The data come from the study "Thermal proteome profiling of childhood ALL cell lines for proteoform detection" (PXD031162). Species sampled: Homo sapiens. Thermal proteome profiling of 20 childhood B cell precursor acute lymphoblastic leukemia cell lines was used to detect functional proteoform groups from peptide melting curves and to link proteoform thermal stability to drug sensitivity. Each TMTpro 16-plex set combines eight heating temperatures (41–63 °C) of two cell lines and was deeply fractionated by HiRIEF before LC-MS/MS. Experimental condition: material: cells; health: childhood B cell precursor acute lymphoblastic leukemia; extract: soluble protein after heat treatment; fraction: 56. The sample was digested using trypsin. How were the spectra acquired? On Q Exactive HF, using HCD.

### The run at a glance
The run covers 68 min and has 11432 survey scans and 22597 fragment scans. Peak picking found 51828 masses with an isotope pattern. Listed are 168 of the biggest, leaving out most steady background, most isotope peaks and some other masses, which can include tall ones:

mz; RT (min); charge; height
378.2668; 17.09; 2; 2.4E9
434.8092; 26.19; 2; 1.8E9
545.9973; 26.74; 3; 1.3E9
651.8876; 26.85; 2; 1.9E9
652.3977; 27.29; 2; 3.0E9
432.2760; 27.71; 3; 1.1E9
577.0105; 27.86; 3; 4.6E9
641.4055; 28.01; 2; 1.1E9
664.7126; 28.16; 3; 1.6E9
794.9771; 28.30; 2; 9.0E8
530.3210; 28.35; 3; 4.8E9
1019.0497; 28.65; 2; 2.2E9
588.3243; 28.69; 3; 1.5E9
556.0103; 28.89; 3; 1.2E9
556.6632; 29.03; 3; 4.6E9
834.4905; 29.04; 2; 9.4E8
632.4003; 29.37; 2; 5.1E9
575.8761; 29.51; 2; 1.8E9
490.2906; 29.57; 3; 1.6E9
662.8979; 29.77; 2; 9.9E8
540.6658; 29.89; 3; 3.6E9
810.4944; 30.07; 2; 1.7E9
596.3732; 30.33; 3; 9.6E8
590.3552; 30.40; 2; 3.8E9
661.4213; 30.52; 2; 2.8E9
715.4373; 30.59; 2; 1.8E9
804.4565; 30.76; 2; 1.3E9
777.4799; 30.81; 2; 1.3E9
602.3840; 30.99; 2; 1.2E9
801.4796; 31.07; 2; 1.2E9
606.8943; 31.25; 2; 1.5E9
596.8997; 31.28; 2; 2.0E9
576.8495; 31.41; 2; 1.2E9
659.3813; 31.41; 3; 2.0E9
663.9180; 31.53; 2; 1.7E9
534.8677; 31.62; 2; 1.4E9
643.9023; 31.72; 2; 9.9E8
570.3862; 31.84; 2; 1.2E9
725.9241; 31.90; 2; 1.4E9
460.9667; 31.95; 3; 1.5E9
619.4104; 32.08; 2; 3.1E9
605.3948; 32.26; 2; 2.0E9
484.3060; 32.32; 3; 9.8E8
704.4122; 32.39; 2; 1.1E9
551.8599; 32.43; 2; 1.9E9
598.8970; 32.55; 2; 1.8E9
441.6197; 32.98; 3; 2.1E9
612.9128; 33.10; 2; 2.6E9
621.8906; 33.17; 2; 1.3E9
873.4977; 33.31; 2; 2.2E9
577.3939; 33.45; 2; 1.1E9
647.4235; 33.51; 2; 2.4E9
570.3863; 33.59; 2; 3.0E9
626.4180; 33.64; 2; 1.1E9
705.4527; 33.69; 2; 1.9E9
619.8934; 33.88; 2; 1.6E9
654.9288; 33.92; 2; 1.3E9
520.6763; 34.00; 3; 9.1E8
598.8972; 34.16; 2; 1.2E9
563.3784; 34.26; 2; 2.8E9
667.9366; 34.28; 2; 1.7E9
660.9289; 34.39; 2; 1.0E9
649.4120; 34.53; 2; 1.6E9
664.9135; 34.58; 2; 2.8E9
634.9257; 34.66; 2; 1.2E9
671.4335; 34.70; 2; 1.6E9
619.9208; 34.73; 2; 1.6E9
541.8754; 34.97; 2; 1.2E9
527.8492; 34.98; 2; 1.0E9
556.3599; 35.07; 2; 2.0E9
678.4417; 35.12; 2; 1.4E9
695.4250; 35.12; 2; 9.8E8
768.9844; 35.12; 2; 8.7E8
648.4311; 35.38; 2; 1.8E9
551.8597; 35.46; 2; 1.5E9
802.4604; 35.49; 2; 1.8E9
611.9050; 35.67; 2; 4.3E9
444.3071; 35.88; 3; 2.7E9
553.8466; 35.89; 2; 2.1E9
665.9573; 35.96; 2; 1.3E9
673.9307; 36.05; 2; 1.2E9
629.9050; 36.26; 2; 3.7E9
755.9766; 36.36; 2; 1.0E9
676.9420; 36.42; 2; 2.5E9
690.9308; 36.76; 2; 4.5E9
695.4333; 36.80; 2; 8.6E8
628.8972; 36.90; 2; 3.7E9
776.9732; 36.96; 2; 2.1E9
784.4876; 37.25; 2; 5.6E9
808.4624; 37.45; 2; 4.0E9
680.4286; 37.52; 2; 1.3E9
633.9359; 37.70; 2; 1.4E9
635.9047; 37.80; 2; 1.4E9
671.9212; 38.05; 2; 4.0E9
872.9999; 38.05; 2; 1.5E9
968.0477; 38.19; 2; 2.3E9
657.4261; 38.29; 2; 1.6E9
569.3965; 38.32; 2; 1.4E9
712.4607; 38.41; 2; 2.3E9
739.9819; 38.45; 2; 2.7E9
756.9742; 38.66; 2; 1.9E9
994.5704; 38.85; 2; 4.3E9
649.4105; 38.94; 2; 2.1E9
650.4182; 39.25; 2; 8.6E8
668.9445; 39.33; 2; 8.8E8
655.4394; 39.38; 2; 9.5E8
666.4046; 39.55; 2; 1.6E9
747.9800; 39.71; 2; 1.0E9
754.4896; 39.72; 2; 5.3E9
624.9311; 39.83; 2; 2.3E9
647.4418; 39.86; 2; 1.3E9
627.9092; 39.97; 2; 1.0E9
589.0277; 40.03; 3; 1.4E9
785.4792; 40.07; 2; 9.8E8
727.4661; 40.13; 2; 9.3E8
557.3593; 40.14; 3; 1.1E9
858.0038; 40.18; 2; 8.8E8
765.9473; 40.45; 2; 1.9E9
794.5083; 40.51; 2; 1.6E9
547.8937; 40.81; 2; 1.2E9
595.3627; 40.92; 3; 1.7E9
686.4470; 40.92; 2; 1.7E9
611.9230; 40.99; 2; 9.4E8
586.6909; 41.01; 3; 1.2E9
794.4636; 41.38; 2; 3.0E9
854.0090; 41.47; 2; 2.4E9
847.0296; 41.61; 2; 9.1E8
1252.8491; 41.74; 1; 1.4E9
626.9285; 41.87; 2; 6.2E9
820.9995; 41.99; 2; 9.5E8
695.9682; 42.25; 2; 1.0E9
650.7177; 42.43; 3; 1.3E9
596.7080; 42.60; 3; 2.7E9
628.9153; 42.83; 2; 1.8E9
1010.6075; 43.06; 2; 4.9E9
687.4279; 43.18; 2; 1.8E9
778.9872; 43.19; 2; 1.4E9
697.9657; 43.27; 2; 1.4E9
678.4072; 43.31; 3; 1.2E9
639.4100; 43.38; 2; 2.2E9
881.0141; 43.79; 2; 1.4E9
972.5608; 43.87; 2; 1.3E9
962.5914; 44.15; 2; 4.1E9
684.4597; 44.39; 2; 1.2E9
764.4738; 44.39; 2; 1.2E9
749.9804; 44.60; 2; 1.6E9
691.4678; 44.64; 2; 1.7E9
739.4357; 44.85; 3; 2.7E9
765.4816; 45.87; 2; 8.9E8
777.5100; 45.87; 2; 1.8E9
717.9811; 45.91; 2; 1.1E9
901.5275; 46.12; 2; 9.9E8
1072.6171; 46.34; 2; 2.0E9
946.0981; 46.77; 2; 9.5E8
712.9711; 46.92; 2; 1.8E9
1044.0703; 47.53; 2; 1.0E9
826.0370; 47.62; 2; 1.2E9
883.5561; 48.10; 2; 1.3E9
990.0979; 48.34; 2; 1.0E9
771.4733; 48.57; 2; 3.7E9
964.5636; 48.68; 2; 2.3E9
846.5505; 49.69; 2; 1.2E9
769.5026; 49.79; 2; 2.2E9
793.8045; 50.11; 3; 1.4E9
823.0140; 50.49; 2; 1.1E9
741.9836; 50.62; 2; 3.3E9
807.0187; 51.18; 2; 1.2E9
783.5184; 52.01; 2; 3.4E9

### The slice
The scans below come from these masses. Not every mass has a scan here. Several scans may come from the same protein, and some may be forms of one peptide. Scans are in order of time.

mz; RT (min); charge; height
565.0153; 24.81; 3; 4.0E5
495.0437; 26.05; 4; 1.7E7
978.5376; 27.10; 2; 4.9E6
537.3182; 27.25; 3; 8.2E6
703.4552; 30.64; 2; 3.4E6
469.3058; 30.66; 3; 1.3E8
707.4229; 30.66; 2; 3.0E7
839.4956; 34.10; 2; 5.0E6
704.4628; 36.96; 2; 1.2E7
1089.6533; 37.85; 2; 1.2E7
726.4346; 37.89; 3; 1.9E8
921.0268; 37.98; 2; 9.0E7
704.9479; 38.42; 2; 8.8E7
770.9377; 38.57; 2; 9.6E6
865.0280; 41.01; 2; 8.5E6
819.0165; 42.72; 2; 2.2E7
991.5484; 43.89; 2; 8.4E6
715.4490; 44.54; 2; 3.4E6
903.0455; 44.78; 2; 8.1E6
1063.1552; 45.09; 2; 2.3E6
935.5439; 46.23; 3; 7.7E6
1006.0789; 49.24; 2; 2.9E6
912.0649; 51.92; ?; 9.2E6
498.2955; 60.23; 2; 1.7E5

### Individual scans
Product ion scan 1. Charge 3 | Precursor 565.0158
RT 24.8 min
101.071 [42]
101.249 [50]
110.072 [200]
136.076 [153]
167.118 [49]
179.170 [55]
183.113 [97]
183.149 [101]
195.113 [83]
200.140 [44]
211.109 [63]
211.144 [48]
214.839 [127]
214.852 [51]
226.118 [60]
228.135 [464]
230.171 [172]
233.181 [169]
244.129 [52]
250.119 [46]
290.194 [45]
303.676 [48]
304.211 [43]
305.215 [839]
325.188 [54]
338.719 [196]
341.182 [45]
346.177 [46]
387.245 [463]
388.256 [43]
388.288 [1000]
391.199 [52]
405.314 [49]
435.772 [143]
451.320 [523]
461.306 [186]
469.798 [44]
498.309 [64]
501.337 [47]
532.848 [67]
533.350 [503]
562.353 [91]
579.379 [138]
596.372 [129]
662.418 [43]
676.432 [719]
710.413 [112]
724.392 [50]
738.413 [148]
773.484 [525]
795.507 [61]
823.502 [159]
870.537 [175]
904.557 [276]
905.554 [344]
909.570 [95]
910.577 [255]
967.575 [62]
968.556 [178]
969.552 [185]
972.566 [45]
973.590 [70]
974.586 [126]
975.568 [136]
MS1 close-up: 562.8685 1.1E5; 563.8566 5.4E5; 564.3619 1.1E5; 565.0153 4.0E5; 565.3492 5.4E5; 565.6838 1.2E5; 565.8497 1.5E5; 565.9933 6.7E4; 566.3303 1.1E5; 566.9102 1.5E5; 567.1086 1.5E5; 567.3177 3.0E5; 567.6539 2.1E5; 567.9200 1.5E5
Putative IDs:
1. LNYK(+304.21)PPPQK(+304.21): almost certain
Peaks accounted for: y1 (451.320); y2 (579.379); y2++ (290.194); y3 (676.432); y3++ (338.719); y4 (773.484); y4++ (387.245); y5 (870.537); y5++ (435.772); b2 (228.135); b3 (391.199); b4 (823.502); y2-NH3 (562.353); b2-NH3 (211.109); a2 (200.140); a4 (795.507); int(NYK(+304.21)) (710.413); immonium Q (101.071); immonium Y (136.076); whole tag (305.215)

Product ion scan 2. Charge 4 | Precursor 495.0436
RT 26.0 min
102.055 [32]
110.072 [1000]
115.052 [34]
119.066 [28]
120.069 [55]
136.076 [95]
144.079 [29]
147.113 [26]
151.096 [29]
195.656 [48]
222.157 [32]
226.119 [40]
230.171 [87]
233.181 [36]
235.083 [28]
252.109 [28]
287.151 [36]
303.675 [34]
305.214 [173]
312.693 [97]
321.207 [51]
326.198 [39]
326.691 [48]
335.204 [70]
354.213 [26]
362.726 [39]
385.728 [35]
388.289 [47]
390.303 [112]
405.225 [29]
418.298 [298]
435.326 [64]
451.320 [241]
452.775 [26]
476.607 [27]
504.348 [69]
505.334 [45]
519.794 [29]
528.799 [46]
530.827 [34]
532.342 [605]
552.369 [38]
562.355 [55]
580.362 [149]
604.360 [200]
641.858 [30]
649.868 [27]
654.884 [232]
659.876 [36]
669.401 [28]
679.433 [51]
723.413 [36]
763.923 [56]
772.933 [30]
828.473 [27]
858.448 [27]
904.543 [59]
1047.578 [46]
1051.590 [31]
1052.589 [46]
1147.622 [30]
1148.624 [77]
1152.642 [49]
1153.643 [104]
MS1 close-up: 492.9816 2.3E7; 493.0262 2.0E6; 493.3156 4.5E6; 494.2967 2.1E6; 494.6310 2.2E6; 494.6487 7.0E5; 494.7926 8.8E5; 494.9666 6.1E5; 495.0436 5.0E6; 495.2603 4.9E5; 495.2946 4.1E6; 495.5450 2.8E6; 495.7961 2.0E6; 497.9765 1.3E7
Putative IDs:
1. (+304.21)-INHTFRPQVEK(+304.21): almost certain
Peaks accounted for: y1 (451.320); y2 (580.362); y3 (679.433); y5 (904.543); y5++ (452.775); y6++ (530.827); y7++ (604.360); y8++ (654.884); y9++ (723.413); b1 (418.298); b2 (532.342); b3 (669.401); b3++ (335.204); b4++ (385.728); b8++ (649.868); b10++ (763.923); y2-H2O (562.355); b3-H2O++ (326.198); b3-NH3++ (326.691); b6-NH3++ (528.799); b7-NH3 (1153.643); a1 (390.303); a2 (504.348); int(PQ) (226.119); int(NH) (252.109); int(TFR) (405.225); immonium E (102.055); immonium H (110.072); whole tag (305.214)

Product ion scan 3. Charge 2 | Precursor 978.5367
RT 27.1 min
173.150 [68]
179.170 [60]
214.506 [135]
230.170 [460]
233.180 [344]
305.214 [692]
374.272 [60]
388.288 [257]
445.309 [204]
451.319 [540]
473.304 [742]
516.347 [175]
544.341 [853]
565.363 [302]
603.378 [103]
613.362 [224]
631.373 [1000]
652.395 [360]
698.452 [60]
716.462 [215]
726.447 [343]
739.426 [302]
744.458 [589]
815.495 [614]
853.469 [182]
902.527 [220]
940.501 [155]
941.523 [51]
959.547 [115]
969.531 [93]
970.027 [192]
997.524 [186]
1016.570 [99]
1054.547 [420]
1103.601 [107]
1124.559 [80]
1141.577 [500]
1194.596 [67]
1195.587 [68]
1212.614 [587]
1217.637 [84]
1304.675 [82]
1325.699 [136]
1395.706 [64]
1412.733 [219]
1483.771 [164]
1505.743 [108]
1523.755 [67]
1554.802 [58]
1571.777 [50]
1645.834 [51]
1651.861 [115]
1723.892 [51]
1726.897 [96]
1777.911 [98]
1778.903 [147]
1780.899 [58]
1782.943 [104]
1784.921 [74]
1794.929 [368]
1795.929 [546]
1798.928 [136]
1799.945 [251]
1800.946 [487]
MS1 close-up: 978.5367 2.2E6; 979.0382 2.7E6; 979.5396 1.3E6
Putative IDs:
1. (+304.21)-PAASIASGGSNSSNK(+304.21): almost certain
Peaks accounted for: y1 (451.319); y2 (565.363); y3 (652.395); y4 (739.426); y5 (853.469); y6 (940.501); y7 (997.524); y8 (1054.547); y9 (1141.577); y10 (1212.614); y11 (1325.699); y12 (1412.733); y13 (1483.771); y14 (1554.802); b2 (473.304); b3 (544.341); b4 (631.373); b5 (744.458); b6 (815.495); b7 (902.527); b8 (959.547); b9 (1016.570); b10 (1103.601); b11 (1217.637); b12 (1304.675); b14 (1505.743); y9-NH3 (1124.559); y10-H2O (1194.596); y10-NH3 (1195.587); y12-NH3 (1395.706); b4-H2O (613.362); b5-H2O (726.447); a1 (374.272); a2 (445.309); a3 (516.347); a4 (603.378); a5 (716.462); precursor-H2O++ (969.531); precursor-NH3++ (970.027); whole tag (305.214)

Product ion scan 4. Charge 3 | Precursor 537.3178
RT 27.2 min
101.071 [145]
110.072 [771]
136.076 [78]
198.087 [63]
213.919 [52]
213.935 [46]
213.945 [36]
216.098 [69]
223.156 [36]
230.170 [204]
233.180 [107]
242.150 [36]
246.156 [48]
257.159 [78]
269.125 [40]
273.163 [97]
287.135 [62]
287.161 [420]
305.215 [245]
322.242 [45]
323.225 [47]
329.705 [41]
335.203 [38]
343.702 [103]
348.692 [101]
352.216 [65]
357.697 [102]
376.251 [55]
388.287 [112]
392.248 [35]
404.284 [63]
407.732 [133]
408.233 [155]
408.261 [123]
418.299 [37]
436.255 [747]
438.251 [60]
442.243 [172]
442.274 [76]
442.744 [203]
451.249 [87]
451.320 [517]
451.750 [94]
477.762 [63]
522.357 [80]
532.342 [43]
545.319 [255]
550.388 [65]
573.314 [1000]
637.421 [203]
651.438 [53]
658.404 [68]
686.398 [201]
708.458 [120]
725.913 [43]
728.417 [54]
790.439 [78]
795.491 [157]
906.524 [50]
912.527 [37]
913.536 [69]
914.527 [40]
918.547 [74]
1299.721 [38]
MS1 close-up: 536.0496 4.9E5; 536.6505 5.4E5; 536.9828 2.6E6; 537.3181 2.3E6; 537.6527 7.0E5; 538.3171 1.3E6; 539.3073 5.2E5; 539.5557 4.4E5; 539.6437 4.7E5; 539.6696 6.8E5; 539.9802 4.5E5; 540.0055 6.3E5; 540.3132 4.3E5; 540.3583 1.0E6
Putative IDs:
1. (+304.21)-MHIQSAVSK(+304.21) via the M+1 peak: highly likely
Peaks accounted for: y1 (451.320); y3 (637.421); y4 (708.458); y5 (795.491); b1 (436.255); b2 (573.314); b2++ (287.161); b3 (686.398); b3++ (343.702); b4++ (407.732); b5++ (451.249); y6-NH3 (906.524); b5-H2O++ (442.243); b6-H2O++ (477.762); a1 (408.261); a2 (545.319); a3 (658.404); int(QS-H2O) (198.087); int(QS) (216.098); int(IQ) (242.150); int(QSA-H2O) (269.125); int(QSA) (287.135); immonium Q (101.071); immonium H (110.072); whole tag (305.215); b4++ 13C (408.233); b5-H2O++ 13C (442.744); b5++ 13C (451.750)

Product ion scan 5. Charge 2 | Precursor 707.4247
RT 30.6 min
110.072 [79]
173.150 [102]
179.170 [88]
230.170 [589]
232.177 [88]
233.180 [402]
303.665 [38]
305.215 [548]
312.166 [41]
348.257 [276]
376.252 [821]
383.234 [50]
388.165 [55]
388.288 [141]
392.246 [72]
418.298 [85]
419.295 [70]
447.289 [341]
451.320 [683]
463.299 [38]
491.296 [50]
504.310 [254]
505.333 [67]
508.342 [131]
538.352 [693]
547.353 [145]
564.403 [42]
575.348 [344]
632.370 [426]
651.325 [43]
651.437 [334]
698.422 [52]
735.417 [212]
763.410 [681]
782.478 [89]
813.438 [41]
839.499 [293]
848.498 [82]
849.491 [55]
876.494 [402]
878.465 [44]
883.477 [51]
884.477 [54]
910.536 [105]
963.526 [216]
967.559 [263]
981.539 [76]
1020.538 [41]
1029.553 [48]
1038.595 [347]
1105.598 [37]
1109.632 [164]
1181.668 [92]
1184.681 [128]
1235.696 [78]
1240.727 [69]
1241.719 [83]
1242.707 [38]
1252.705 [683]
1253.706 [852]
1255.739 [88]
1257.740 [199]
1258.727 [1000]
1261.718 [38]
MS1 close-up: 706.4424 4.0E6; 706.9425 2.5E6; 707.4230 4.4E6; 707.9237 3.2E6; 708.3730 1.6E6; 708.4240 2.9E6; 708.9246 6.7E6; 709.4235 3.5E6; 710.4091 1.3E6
Putative IDs:
1. (+304.21)-AAGAGMISK(+304.21): almost certain
Peaks accounted for: y1 (451.320); y2 (538.352); y3 (651.437); y4 (782.478); y5 (839.499); y6 (910.536); y7 (967.559); y8 (1038.595); b1 (376.252); b2 (447.289); b3 (504.310); b4 (575.348); b5 (632.370); b6 (763.410); b7 (876.494); b8 (963.526); a1 (348.257); a2 (419.295); a4 (547.353); a6 (735.417); a7 (848.498); precursor-H2O++ (698.422); whole tag (305.215)

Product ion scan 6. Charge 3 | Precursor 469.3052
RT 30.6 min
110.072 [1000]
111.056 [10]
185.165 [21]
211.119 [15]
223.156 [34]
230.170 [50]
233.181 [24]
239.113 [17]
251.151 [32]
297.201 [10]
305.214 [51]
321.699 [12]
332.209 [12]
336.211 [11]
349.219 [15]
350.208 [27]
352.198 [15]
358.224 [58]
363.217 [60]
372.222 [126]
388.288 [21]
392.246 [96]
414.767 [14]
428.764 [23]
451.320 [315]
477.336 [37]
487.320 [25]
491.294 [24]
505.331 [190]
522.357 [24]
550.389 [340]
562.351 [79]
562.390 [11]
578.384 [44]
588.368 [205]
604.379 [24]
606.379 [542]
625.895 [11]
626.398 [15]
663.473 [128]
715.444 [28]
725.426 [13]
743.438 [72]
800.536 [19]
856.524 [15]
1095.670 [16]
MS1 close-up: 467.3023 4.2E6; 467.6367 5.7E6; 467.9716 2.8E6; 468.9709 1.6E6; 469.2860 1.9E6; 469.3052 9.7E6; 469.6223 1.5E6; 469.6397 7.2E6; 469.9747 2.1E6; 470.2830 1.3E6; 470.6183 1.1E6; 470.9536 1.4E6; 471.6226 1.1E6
Putative IDs:
1. (+304.21)-SLTHLVK(+304.21): almost certain
Peaks accounted for: y1 (451.320); y2 (550.389); y3 (663.473); y4 (800.536); b1 (392.246); b2 (505.331); b3 (606.379); b4 (743.438); b4++ (372.222); b5 (856.524); b5++ (428.764); b2-H2O (487.320); b3-H2O (588.368); b4-H2O (725.426); b4-H2O++ (363.217); a2 (477.336); a3 (578.384); a4 (715.444); int(TH-CO) (211.119); int(HL-CO) (223.156); int(TH) (239.113); int(HL) (251.151); int(LTH) (352.198); immonium H (110.072); whole tag (305.214)

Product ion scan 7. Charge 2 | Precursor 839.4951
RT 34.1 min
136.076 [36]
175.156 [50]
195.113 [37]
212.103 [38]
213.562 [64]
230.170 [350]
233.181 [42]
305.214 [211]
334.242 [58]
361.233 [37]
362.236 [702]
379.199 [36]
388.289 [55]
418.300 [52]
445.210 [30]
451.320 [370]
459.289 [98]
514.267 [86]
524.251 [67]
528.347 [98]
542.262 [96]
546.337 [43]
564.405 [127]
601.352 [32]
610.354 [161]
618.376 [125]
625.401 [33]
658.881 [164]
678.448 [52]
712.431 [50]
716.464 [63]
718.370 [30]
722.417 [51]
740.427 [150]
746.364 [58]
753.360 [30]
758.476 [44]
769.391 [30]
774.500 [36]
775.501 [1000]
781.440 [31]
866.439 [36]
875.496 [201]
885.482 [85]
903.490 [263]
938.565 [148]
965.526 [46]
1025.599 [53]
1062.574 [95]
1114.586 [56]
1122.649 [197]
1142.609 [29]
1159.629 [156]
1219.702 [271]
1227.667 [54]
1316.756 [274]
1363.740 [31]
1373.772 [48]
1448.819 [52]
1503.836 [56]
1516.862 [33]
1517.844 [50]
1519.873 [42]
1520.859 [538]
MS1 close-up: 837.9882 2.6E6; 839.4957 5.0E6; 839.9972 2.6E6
Putative IDs:
1. (+304.21)-GPPPSYPNLK(+304.21): almost certain
Peaks accounted for: y1 (451.320); y2 (564.405); y3 (678.448); y4 (775.501); y5 (938.565); y6 (1025.599); y7 (1122.649); y8 (1219.702); y8++ (610.354); y9 (1316.756); y9++ (658.881); b1 (362.236); b2 (459.289); b5 (740.427); b6 (903.490); b8 (1114.586); b9 (1227.667); y4-NH3 (758.476); y8-H2O++ (601.352); b5-H2O (722.417); b6-H2O (885.482); a1 (334.242); a3 (528.347); a5 (712.431); a6 (875.496); int(PP) (195.113); int(PN) (212.103); int(PPPS) (379.199); int(PPSY) (445.210); int(PPPSY) (542.262); immonium Y (136.076); whole tag (305.214)

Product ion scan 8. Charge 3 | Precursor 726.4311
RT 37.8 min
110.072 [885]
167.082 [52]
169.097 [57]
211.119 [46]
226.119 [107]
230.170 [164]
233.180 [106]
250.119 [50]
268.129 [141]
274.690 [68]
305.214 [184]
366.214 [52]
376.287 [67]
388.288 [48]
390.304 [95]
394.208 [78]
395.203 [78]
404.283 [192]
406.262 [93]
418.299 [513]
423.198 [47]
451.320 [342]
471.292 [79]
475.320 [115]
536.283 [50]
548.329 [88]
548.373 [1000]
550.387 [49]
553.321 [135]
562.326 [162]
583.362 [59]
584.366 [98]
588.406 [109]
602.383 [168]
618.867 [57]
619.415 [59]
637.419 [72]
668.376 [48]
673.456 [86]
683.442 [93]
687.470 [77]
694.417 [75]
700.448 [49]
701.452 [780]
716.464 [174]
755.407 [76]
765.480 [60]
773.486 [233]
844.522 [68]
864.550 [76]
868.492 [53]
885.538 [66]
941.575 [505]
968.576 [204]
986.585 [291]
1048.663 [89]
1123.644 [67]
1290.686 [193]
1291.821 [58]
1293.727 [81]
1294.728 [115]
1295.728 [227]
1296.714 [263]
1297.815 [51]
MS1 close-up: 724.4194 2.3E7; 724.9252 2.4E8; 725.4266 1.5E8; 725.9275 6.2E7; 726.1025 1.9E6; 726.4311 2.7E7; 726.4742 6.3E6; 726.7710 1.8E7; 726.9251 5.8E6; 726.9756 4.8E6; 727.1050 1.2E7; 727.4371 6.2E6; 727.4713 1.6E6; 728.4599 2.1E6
Putative IDs:
1. (+304.21)-LPSVPSTHLPAGPAPK(+304.21): highly likely
Peaks accounted for: y1 (451.320); y2 (548.373); y2++ (274.690); y3 (619.415); y4 (716.464); y5 (773.486); y6 (844.522); y7 (941.575); y7++ (471.292); b1 (418.299); b3 (602.383); b4 (701.452); b6 (885.538); b7 (986.585); b8 (1123.644); b8++ (562.326); b9++ (618.867); b4-H2O (683.442); b7-H2O (968.576); b8-H2O++ (553.321); a1 (390.304); a4 (673.456); int(PA) (169.097); int(PAG) (226.119); int(PAGPA) (394.208); int(PSTH) (423.198); int(PSTHL) (536.283); immonium H (110.072); whole tag (305.214)

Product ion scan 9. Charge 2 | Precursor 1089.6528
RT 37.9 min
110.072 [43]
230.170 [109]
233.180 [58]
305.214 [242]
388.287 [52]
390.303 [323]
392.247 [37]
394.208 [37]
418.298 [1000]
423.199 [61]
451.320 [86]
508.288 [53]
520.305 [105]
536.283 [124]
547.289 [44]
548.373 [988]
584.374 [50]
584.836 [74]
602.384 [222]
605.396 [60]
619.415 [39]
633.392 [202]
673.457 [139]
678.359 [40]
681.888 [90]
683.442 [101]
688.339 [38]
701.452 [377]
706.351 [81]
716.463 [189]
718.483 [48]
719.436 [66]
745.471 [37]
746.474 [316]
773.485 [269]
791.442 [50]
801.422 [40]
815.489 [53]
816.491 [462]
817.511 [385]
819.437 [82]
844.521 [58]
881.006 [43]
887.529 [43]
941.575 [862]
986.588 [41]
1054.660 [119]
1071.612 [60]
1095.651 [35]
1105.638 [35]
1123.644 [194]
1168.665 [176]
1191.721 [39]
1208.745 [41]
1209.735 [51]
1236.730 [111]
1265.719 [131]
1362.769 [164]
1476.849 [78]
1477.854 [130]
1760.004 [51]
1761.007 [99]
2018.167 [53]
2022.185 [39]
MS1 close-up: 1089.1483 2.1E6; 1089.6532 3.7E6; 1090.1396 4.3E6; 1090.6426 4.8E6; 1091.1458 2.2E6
Putative IDs:
1. (+304.21)-LPSVPSTHLPAGPAPK(+304.21) via the M+1 peak: almost certain
Peaks accounted for: y1 (451.320); y2 (548.373); y3 (619.415); y4 (716.463); y5 (773.485); y6 (844.521); y7 (941.575); y8 (1054.660); y9 (1191.721); y12 (1476.849); y15 (1760.004); b1 (418.298); b3 (602.384); b4 (701.452); b7 (986.588); b8 (1123.644); b9 (1236.730); y11-NH3 (1362.769); y11-NH3++ (681.888); b3-H2O (584.374); b4-H2O (683.442); b8-H2O (1105.638); a1 (390.303); a4 (673.457); a8 (1095.651); int(PAGPA) (394.208); int(PSTH) (423.199); int(PSTHL) (536.283); immonium H (110.072); whole tag (305.214); y12 13C (1477.854); y15 13C (1761.007)

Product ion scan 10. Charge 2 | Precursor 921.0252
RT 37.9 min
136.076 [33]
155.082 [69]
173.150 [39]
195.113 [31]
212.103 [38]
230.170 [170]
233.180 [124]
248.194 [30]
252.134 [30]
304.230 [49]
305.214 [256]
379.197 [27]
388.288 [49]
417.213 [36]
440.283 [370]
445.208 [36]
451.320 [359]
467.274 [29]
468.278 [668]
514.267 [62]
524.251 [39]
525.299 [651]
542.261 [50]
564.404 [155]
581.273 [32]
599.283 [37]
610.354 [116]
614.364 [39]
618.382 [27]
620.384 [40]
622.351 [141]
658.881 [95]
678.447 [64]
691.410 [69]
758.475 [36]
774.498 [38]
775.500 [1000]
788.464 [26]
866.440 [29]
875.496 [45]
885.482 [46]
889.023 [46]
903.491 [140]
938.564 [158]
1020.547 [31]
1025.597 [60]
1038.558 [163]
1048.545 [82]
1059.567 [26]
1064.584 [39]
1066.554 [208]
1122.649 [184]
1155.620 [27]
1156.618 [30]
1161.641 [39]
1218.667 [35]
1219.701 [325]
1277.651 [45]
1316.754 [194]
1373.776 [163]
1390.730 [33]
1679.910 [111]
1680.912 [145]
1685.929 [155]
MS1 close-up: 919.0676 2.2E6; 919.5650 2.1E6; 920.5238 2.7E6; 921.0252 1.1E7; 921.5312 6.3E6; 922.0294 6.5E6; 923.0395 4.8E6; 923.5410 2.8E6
Relative to scan 7, the neutral mass is about 163.06 Da heavier. Recurring here: that scan's y4, y5, y6, y7, y8, y8++, y9 and y9++. Moved by the same mass: that scan's b1 to 525.299 (b2 here), b2 to 622.351 (b3 here), b5 to 903.491 (b6 here), b6 to 1066.554 (b7 here), b8 to 1277.651 (b9 here).
Putative IDs:
1. (+304.21)-YGPPPSYPNLK(+304.21): almost certain
Peaks accounted for: y1 (451.320); y2 (564.404); y3 (678.447); y4 (775.500); y5 (938.564); y6 (1025.597); y7 (1122.649); y8 (1219.701); y8++ (610.354); y9 (1316.754); y9++ (658.881); y10 (1373.776); b1 (468.278); b2 (525.299); b3 (622.351); b6 (903.491); b7 (1066.554); b9 (1277.651); b10 (1390.730); y4-NH3 (758.475); b6-H2O (885.482); b7-H2O (1048.545); a1 (440.283); a6 (875.496); a7 (1038.558); int(GP) (155.082); int(PP) (195.113); int(PN) (212.103); int(GPP) (252.134); int(PPPS) (379.197); int(PPSY) (445.208); int(PPPSY) (542.261); immonium Y (136.076); whole tag (305.214)

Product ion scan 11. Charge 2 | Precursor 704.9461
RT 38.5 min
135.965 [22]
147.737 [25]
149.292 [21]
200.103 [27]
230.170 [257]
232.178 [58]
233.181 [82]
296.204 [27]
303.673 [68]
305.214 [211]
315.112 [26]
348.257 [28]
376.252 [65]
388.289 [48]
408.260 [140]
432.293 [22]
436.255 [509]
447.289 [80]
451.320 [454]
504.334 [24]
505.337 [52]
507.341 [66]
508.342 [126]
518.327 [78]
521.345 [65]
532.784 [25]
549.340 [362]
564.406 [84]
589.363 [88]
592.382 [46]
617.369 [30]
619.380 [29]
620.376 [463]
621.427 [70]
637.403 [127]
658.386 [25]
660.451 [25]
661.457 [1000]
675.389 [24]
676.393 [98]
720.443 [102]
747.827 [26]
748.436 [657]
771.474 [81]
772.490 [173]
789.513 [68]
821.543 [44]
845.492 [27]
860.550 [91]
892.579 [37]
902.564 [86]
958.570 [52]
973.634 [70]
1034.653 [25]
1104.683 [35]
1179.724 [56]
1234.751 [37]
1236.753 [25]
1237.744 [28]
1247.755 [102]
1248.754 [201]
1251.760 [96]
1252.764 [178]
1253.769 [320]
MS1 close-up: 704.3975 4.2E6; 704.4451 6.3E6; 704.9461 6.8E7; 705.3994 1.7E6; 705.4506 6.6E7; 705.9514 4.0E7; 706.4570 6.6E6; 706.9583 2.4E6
Putative IDs:
1. (+304.21)-MLAQPLK(+304.21): almost certain
Peaks accounted for: y1 (451.320); y2 (564.406); y3 (661.457); y4 (789.513); y5 (860.550); y6 (973.634); b1 (436.255); b2 (549.340); b3 (620.376); b4 (748.436); b5 (845.492); b6 (958.570); y4-NH3 (772.490); a1 (408.260); a2 (521.345); a3 (592.382); a4 (720.443); int(AQ) (200.103); whole tag (305.214)

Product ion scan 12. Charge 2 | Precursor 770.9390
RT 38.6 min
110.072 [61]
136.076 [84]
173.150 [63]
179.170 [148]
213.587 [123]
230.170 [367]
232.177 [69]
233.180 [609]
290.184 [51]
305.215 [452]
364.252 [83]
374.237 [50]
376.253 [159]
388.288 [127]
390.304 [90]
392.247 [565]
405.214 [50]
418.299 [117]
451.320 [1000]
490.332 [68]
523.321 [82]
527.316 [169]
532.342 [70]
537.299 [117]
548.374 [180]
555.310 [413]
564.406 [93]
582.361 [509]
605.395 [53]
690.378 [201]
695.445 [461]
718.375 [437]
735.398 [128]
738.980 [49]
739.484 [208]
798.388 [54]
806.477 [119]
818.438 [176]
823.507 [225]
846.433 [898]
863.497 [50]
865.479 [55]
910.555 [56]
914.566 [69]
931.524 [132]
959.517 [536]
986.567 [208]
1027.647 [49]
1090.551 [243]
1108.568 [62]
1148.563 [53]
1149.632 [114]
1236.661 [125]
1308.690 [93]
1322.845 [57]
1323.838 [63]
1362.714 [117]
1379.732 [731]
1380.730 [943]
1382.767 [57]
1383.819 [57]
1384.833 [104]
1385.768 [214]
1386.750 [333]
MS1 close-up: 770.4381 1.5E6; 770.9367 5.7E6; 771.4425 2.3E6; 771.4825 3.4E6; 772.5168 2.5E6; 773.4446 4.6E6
Putative IDs:
1. (+304.21)-SYYQLMK(+304.21): almost certain
Peaks accounted for: y1 (451.320); y2 (582.361); y3 (695.445); y4 (823.507); y5 (986.567); y6 (1149.632); b1 (392.247); b2 (555.310); b3 (718.375); b4 (846.433); b5 (959.517); b6 (1090.551); y4-NH3 (806.477); b2-H2O (537.299); a1 (364.252); a2 (527.316); a3 (690.378); a4 (818.438); a5 (931.524); int(YQL) (405.214); immonium Y (136.076); whole tag (305.215)

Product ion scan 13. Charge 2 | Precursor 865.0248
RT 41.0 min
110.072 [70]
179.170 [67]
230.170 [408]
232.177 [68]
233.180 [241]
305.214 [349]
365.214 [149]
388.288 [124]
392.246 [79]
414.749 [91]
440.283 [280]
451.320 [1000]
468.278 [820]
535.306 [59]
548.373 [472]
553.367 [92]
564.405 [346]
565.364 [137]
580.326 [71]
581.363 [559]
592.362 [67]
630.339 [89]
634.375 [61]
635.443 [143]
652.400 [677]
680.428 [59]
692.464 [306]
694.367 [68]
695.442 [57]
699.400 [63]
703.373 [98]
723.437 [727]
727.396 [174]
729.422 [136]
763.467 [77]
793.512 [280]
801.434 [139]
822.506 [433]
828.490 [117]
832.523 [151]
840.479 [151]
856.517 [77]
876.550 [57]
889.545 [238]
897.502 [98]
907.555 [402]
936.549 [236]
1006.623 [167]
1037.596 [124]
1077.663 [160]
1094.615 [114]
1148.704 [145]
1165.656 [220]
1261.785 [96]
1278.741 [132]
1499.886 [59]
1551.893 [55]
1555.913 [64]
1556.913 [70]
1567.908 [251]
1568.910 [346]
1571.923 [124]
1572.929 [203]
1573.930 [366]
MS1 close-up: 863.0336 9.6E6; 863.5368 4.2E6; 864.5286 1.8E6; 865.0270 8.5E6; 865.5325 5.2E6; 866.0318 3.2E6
Putative IDs:
1. (+304.21)-YLAAVNTGAIK(+304.21): highly likely
Peaks accounted for: y1 (451.320); y2 (564.405); y3 (635.443); y4 (692.464); y5 (793.512); y6 (907.555); y7 (1006.623); y8 (1077.663); y9 (1148.704); y10 (1261.785); b1 (468.278); b2 (581.363); b3 (652.400); b4 (723.437); b5 (822.506); b6 (936.549); b7 (1037.596); b8 (1094.615); b9 (1165.656); b10 (1278.741); y6-H2O (889.545); a1 (440.283); a2 (553.367); a4 (695.442); precursor-NH3++ (856.517); whole tag (305.214)

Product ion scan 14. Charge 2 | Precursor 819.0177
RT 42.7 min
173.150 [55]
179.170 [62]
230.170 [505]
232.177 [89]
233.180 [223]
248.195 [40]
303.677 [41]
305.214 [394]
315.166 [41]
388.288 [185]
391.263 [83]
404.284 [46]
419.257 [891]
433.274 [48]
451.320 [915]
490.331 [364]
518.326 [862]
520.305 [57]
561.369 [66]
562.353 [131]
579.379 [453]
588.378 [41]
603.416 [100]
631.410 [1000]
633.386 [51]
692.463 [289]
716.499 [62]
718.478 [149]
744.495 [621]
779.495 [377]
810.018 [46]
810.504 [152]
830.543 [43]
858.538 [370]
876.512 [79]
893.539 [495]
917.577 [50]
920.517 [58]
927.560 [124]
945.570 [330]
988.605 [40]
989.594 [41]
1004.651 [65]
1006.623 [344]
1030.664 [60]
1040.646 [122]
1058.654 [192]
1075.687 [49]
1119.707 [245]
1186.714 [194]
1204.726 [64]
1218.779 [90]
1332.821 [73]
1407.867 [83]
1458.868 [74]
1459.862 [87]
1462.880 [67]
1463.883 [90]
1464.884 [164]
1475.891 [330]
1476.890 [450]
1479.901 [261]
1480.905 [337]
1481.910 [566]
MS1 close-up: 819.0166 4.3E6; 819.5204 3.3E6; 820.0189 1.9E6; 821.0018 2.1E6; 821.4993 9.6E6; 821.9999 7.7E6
Putative IDs:
1. (+304.21)-NVLLNSLQK(+304.21): almost certain
Peaks accounted for: y1 (451.320); y2 (579.379); y3 (692.463); y4 (779.495); y5 (893.539); y6 (1006.623); y7 (1119.707); y8 (1218.779); b1 (419.257); b2 (518.326); b3 (631.410); b4 (744.495); b5 (858.538); b6 (945.570); b7 (1058.654); b8 (1186.714); y2-H2O (561.369); y2-NH3 (562.353); y5-NH3 (876.512); y6-H2O (988.605); y6-NH3 (989.594); b6-H2O (927.560); b7-H2O (1040.646); a1 (391.263); a2 (490.331); a3 (603.416); a4 (716.499); a5 (830.543); a6 (917.577); a7 (1030.664); precursor-H2O++ (810.018); precursor-NH3++ (810.504); int(LNS) (315.166); whole tag (305.214)

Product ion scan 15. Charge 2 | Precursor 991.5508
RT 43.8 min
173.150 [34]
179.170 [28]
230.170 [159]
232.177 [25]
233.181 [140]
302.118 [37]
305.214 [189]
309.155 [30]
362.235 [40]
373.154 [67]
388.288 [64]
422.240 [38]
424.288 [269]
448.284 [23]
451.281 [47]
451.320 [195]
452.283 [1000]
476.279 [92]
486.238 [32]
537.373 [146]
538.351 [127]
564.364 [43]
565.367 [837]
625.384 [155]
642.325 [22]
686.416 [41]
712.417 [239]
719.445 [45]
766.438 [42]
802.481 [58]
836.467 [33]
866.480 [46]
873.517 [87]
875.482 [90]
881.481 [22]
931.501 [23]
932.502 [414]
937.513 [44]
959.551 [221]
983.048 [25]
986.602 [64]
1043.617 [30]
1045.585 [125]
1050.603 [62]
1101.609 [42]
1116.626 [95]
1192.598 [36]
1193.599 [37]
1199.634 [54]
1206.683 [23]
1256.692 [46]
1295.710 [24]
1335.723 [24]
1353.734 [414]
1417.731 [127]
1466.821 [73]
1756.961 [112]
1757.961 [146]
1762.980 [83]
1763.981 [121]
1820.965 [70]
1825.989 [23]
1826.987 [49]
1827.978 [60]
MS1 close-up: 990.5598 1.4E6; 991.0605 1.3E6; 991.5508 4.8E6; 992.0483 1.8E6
Putative IDs:
1. (+304.21)-FLPGM(+15.99)AIGYSSSK(+304.21): almost certain
Peaks accounted for: y1 (451.320); y2 (538.351); y3 (625.384); y4 (712.417); y5 (875.482); y6 (932.502); y7 (1045.585); y8 (1116.626); y11 (1417.731); b1 (452.283); b2 (565.367); b4 (719.445); b5 (866.480); b6 (937.513); b7 (1050.603); y11-CH4SO (1353.734); y12-CH4SO (1466.821); b5-CH4SO (802.481); b6-CH4SO (873.517); b7-CH4SO (986.602); b8-CH4SO (1043.617); b9-CH4SO (1206.683); a1 (424.288); a2 (537.373); precursor-CH4SO++ (959.551); int(PGM(+15.99)) (302.118); int(PGM(+15.99)A) (373.154); int(PGM(+15.99)AI) (486.238); whole tag (305.214)

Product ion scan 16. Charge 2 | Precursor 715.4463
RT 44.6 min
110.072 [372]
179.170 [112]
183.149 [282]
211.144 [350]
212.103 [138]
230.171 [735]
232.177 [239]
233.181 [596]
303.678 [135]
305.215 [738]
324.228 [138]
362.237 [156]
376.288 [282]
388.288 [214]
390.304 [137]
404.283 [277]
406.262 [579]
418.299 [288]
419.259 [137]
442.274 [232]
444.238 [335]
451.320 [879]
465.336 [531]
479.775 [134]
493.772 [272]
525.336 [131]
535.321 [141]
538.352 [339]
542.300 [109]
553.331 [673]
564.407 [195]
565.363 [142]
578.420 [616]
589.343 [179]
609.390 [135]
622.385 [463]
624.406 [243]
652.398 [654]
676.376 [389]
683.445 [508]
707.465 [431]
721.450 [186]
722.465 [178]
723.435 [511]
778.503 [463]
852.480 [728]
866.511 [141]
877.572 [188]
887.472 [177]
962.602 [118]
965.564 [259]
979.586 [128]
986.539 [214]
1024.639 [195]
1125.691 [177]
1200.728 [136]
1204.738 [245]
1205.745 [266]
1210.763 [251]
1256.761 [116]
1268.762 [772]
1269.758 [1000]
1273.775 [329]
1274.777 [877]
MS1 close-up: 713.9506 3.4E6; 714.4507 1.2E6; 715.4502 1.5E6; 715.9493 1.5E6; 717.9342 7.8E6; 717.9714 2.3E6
Putative IDs:
1. (+304.21)-TFVAE(+14.02)LK(+304.21): less likely
2. (+304.21)-FTVAE(+14.02)LK(+304.21): less likely
Two adjacent residues could be the other way round.
Peaks accounted for (first sequence): y1 (451.320); y2 (564.407); y3 (707.465); y4 (778.503); y5 (877.572); y6 (1024.639); b1 (406.262); b2 (553.331); b3 (652.398); b4 (723.435); b6 (979.586); b2-H2O (535.321); a2 (525.336); a3 (624.406); whole tag (305.215)

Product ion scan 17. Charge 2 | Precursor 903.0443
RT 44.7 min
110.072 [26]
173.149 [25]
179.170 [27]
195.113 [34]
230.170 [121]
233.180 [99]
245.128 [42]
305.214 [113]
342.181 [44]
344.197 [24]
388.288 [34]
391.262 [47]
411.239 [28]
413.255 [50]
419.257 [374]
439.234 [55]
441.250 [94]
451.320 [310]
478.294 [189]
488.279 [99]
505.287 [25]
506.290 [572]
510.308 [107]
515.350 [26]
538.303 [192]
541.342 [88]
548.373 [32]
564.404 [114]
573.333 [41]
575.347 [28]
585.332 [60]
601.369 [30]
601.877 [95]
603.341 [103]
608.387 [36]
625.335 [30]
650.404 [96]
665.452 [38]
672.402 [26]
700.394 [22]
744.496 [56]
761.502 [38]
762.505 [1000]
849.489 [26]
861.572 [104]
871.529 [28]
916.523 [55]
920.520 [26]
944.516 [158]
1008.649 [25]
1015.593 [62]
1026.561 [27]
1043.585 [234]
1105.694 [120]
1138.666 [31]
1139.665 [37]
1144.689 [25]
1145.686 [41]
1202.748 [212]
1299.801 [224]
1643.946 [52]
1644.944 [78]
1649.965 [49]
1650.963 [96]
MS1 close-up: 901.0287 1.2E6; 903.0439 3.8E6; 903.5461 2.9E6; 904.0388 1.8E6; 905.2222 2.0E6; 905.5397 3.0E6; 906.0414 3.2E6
Putative IDs:
1. (+304.21)-NSPPPFVPTLK(+304.21): almost certain
Peaks accounted for: y1 (451.320); y2 (564.404); y3 (665.452); y4 (762.505); y5 (861.572); y6 (1008.649); y7 (1105.694); y8 (1202.748); y8++ (601.877); y9 (1299.801); y9++ (650.404); b1 (419.257); b2 (506.290); b3 (603.341); b4 (700.394); b6 (944.516); b7 (1043.585); y4-H2O (744.496); b2-H2O (488.279); b3-H2O (585.332); b7-NH3 (1026.561); a1 (391.262); a2 (478.294); a3 (575.347); a4 (672.402); a6 (916.523); a7 (1015.593); int(PP) (195.113); int(PF) (245.128); int(PPF) (342.181); int(PFV) (344.197); int(PPPF) (439.234); int(PPFV) (441.250); int(PPPFV) (538.303); whole tag (305.214)

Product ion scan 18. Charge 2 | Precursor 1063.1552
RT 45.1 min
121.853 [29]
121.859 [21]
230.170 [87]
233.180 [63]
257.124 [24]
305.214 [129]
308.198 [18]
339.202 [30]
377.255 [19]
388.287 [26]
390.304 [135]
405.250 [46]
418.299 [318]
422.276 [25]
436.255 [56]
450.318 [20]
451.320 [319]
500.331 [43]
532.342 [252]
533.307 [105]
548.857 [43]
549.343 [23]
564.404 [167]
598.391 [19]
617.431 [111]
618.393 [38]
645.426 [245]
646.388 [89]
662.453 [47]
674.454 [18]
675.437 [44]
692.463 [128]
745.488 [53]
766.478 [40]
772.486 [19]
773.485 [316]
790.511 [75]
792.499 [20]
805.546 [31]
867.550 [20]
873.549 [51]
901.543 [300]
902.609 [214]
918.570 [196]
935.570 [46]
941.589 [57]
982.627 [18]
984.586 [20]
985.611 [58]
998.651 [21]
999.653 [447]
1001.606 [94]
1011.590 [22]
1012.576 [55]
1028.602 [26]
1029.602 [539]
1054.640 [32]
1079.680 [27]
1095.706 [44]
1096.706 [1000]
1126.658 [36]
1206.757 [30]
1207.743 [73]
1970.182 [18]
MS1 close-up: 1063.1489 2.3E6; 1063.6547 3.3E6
Putative IDs:
1. (+304.21)-INLQQQPPPLQIK(+304.21): almost certain
Peaks accounted for: y1 (451.320); y2 (564.404); y3 (692.463); y4 (805.546); y5 (902.609); y6 (999.653); y6++ (500.331); y7 (1096.706); y7++ (548.857); b1 (418.299); b2 (532.342); b3 (645.426); b4 (773.485); b5 (901.543); b6 (1029.602); b7 (1126.658); y3-H2O (674.454); y3-NH3 (675.437); y6-NH3 (982.627); y7-NH3 (1079.680); y8-NH3 (1207.743); b6-H2O (1011.590); b6-NH3 (1012.576); a1 (390.304); a3 (617.431); a4 (745.488); a5 (873.549); a6 (1001.606); precursor-NH3++ (1054.640); int(QQ) (257.124); int(PPL) (308.198); int(PLQ) (339.202); int(PPPL) (405.250); int(PPLQ) (436.255); int(PPPLQ) (533.307); int(PPLQI) (549.343); int(PPPLQI) (646.388); whole tag (305.214)

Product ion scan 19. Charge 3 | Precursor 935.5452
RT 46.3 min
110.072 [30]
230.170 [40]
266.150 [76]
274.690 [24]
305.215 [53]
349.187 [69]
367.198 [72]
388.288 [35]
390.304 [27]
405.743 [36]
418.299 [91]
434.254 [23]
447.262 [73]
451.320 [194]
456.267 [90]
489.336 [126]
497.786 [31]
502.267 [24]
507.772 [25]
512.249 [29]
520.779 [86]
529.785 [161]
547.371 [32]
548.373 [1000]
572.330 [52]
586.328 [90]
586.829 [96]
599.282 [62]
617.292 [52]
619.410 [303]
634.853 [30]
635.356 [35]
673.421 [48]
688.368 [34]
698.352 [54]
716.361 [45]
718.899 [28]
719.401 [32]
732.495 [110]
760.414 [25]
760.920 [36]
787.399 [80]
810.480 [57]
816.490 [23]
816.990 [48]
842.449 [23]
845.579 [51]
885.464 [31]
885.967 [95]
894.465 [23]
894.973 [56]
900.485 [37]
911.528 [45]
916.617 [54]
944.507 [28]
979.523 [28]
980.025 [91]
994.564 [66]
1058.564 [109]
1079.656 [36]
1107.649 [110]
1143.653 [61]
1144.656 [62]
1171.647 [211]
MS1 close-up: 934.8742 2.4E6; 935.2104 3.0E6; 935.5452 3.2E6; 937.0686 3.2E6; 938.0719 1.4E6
Putative IDs:
1. (+304.21)-IAPSHTM(+15.99)IPPATYSVALLAPK(+304.21) via the M+2 peak: almost certain
Peaks accounted for: y1 (451.320); y2 (548.373); y2++ (274.690); y3 (619.410); y4 (732.495); y5 (845.579); y6 (916.617); y13++ (816.490); b1 (418.299); b2 (489.336); b4 (673.421); b5 (810.480); b5++ (405.743); b6 (911.528); b6++ (456.267); b7 (1058.564); b7++ (529.785); b8 (1171.647); b8++ (586.328); b9++ (634.853); b11++ (718.899); b14++ (894.465); b16++ (979.523); b6-H2O++ (447.262); b7-CH4SO (994.564); b7-H2O++ (520.779); b8-CH4SO (1107.649); b12-H2O++ (760.414); b14-H2O++ (885.464); a1 (390.304); a8 (1143.653); int(PPA) (266.150); int(PPAT) (367.198); int(PPATYS) (617.292); immonium H (110.072); whole tag (305.215); b8++ 13C (586.829); b9++ 13C (635.356); b11++ 13C (719.401); b12-H2O++ 13C (760.920); y13++ 13C (816.990); b14-H2O++ 13C (885.967); b14++ 13C (894.973); b16++ 13C (980.025); a8 13C (1144.656)

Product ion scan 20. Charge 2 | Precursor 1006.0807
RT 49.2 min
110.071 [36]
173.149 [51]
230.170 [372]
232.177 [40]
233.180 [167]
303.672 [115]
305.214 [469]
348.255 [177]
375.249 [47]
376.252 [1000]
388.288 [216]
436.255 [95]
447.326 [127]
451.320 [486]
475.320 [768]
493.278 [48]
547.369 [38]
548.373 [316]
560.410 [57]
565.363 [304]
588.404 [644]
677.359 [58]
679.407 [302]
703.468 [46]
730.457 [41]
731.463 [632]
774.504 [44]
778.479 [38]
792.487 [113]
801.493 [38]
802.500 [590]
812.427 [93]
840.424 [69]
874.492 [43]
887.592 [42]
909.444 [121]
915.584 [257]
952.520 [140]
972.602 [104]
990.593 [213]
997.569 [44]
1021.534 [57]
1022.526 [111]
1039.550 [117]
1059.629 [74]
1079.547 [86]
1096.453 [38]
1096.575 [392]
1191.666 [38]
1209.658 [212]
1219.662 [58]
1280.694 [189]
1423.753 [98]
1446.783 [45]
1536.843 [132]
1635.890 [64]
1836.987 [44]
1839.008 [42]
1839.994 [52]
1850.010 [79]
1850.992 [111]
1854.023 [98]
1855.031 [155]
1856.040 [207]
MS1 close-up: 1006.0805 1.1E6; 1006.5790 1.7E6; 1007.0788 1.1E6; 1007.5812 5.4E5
Putative IDs:
1. (+304.21)-AVLE(+14.02)ALGSC(+57.02)LNNK(+304.21): highly likely
Peaks accounted for: y1 (451.320); y2 (565.363); y3 (679.407); y4 (792.487); y5 (952.520); y6 (1039.550); y7 (1096.575); y8 (1209.658); y9 (1280.694); y10 (1423.753); y11 (1536.843); b1 (376.252); b2 (475.320); b3 (588.404); b4 (731.463); b5 (802.500); b6 (915.584); b7 (972.602); b8 (1059.629); b9 (1219.662); b11 (1446.783); y6-H2O (1021.534); y6-NH3 (1022.526); y7-NH3 (1079.547); a1 (348.255); a2 (447.326); a3 (560.410); a4 (703.468); a5 (774.504); a6 (887.592); a9 (1191.666); precursor-NH3++ (997.569); whole tag (305.214)

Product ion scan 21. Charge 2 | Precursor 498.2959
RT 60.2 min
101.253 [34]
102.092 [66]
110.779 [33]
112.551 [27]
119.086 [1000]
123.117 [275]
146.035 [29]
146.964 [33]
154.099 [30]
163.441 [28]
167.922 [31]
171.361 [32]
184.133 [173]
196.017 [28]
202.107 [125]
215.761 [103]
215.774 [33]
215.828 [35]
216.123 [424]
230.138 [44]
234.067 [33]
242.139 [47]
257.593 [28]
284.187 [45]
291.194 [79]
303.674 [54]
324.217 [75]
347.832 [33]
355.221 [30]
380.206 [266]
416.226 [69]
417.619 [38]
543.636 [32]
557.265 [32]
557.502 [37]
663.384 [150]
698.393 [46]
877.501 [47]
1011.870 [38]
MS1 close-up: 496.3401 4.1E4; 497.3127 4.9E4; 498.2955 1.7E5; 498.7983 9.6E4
Putative IDs: not identified

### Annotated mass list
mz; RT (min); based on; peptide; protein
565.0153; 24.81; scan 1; LNYK(+304.21)PPPQK(+304.21); ARHGDIB
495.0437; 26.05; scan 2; (+304.21)-INHTFRPQVEK(+304.21); BOD1L1
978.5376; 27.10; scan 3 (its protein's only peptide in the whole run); (+304.21)-PAASIASGGSNSSNK(+304.21); SMARCA5 (rests on one peptide)
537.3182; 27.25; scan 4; (+304.21)-MHIQSAVSK(+304.21) via the M+1 peak; BOD1L1
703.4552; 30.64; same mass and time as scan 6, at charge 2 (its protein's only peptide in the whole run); (+304.21)-SLTHLVK(+304.21); DYNLT3 (rests on one peptide)
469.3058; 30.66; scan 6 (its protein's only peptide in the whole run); (+304.21)-SLTHLVK(+304.21); DYNLT3 (rests on one peptide)
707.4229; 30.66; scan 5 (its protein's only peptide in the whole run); (+304.21)-AAGAGMISK(+304.21); NMD3 (rests on one peptide)
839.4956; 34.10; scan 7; (+304.21)-GPPPSYPNLK(+304.21); SF3B2
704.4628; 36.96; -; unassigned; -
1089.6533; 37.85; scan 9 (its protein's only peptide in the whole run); (+304.21)-LPSVPSTHLPAGPAPK(+304.21) via the M+1 peak; CHMP4A (rests on one peptide)
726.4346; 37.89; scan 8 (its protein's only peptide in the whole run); (+304.21)-LPSVPSTHLPAGPAPK(+304.21); CHMP4A (rests on one peptide)
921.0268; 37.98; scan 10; (+304.21)-YGPPPSYPNLK(+304.21); SF3B2
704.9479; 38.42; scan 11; (+304.21)-MLAQPLK(+304.21); SHMT1
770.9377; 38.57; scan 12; (+304.21)-SYYQLMK(+304.21); SRM
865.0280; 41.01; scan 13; (+304.21)-YLAAVNTGAIK(+304.21); BOD1L1
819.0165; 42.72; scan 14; (+304.21)-NVLLNSLQK(+304.21); BOD1L1
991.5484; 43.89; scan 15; (+304.21)-FLPGM(+15.99)AIGYSSSK(+304.21); SRM
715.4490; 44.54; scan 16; (+304.21)-TFVAE(+14.02)LK(+304.21) (only a guess); -
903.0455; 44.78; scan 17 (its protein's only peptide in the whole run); (+304.21)-NSPPPFVPTLK(+304.21); CIT (rests on one peptide)
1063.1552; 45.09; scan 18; (+304.21)-INLQQQPPPLQIK(+304.21); TOX4
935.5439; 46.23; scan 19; (+304.21)-IAPSHTM(+15.99)IPPATYSVALLAPK(+304.21) via the M+2 peak; BOD1L1
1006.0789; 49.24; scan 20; (+304.21)-AVLE(+14.02)ALGSC(+57.02)LNNK(+304.21); SHMT1
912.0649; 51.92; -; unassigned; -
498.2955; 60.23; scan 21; unassigned; -

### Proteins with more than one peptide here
- Scans 2, 4, 13, 14 and 19: 5 peptides of Biorientation of chromosomes in cell division protein 1-like 1 (BOD1L1, Q8NFC6). These scans cover residues 143-153, 1207-1215, 2463-2471, 2525-2535 and 2578-2598 of its 3051 residues.
- Scans 7 and 10: 2 peptides of Splicing factor 3B subunit 2 (SF3B2, Q13435). These scans cover residues 639-649 of its 895 residues.
- Scans 11 and 20: 2 peptides of Serine hydroxymethyltransferase, cytosolic (SHMT1, P34896). These scans cover residues 21-27 and 60-72 of its 483 residues.
- Scans 12 and 15: 2 peptides of Spermidine synthase (SRM, P19623). These scans cover residues 136-148 and 188-194 of its 302 residues.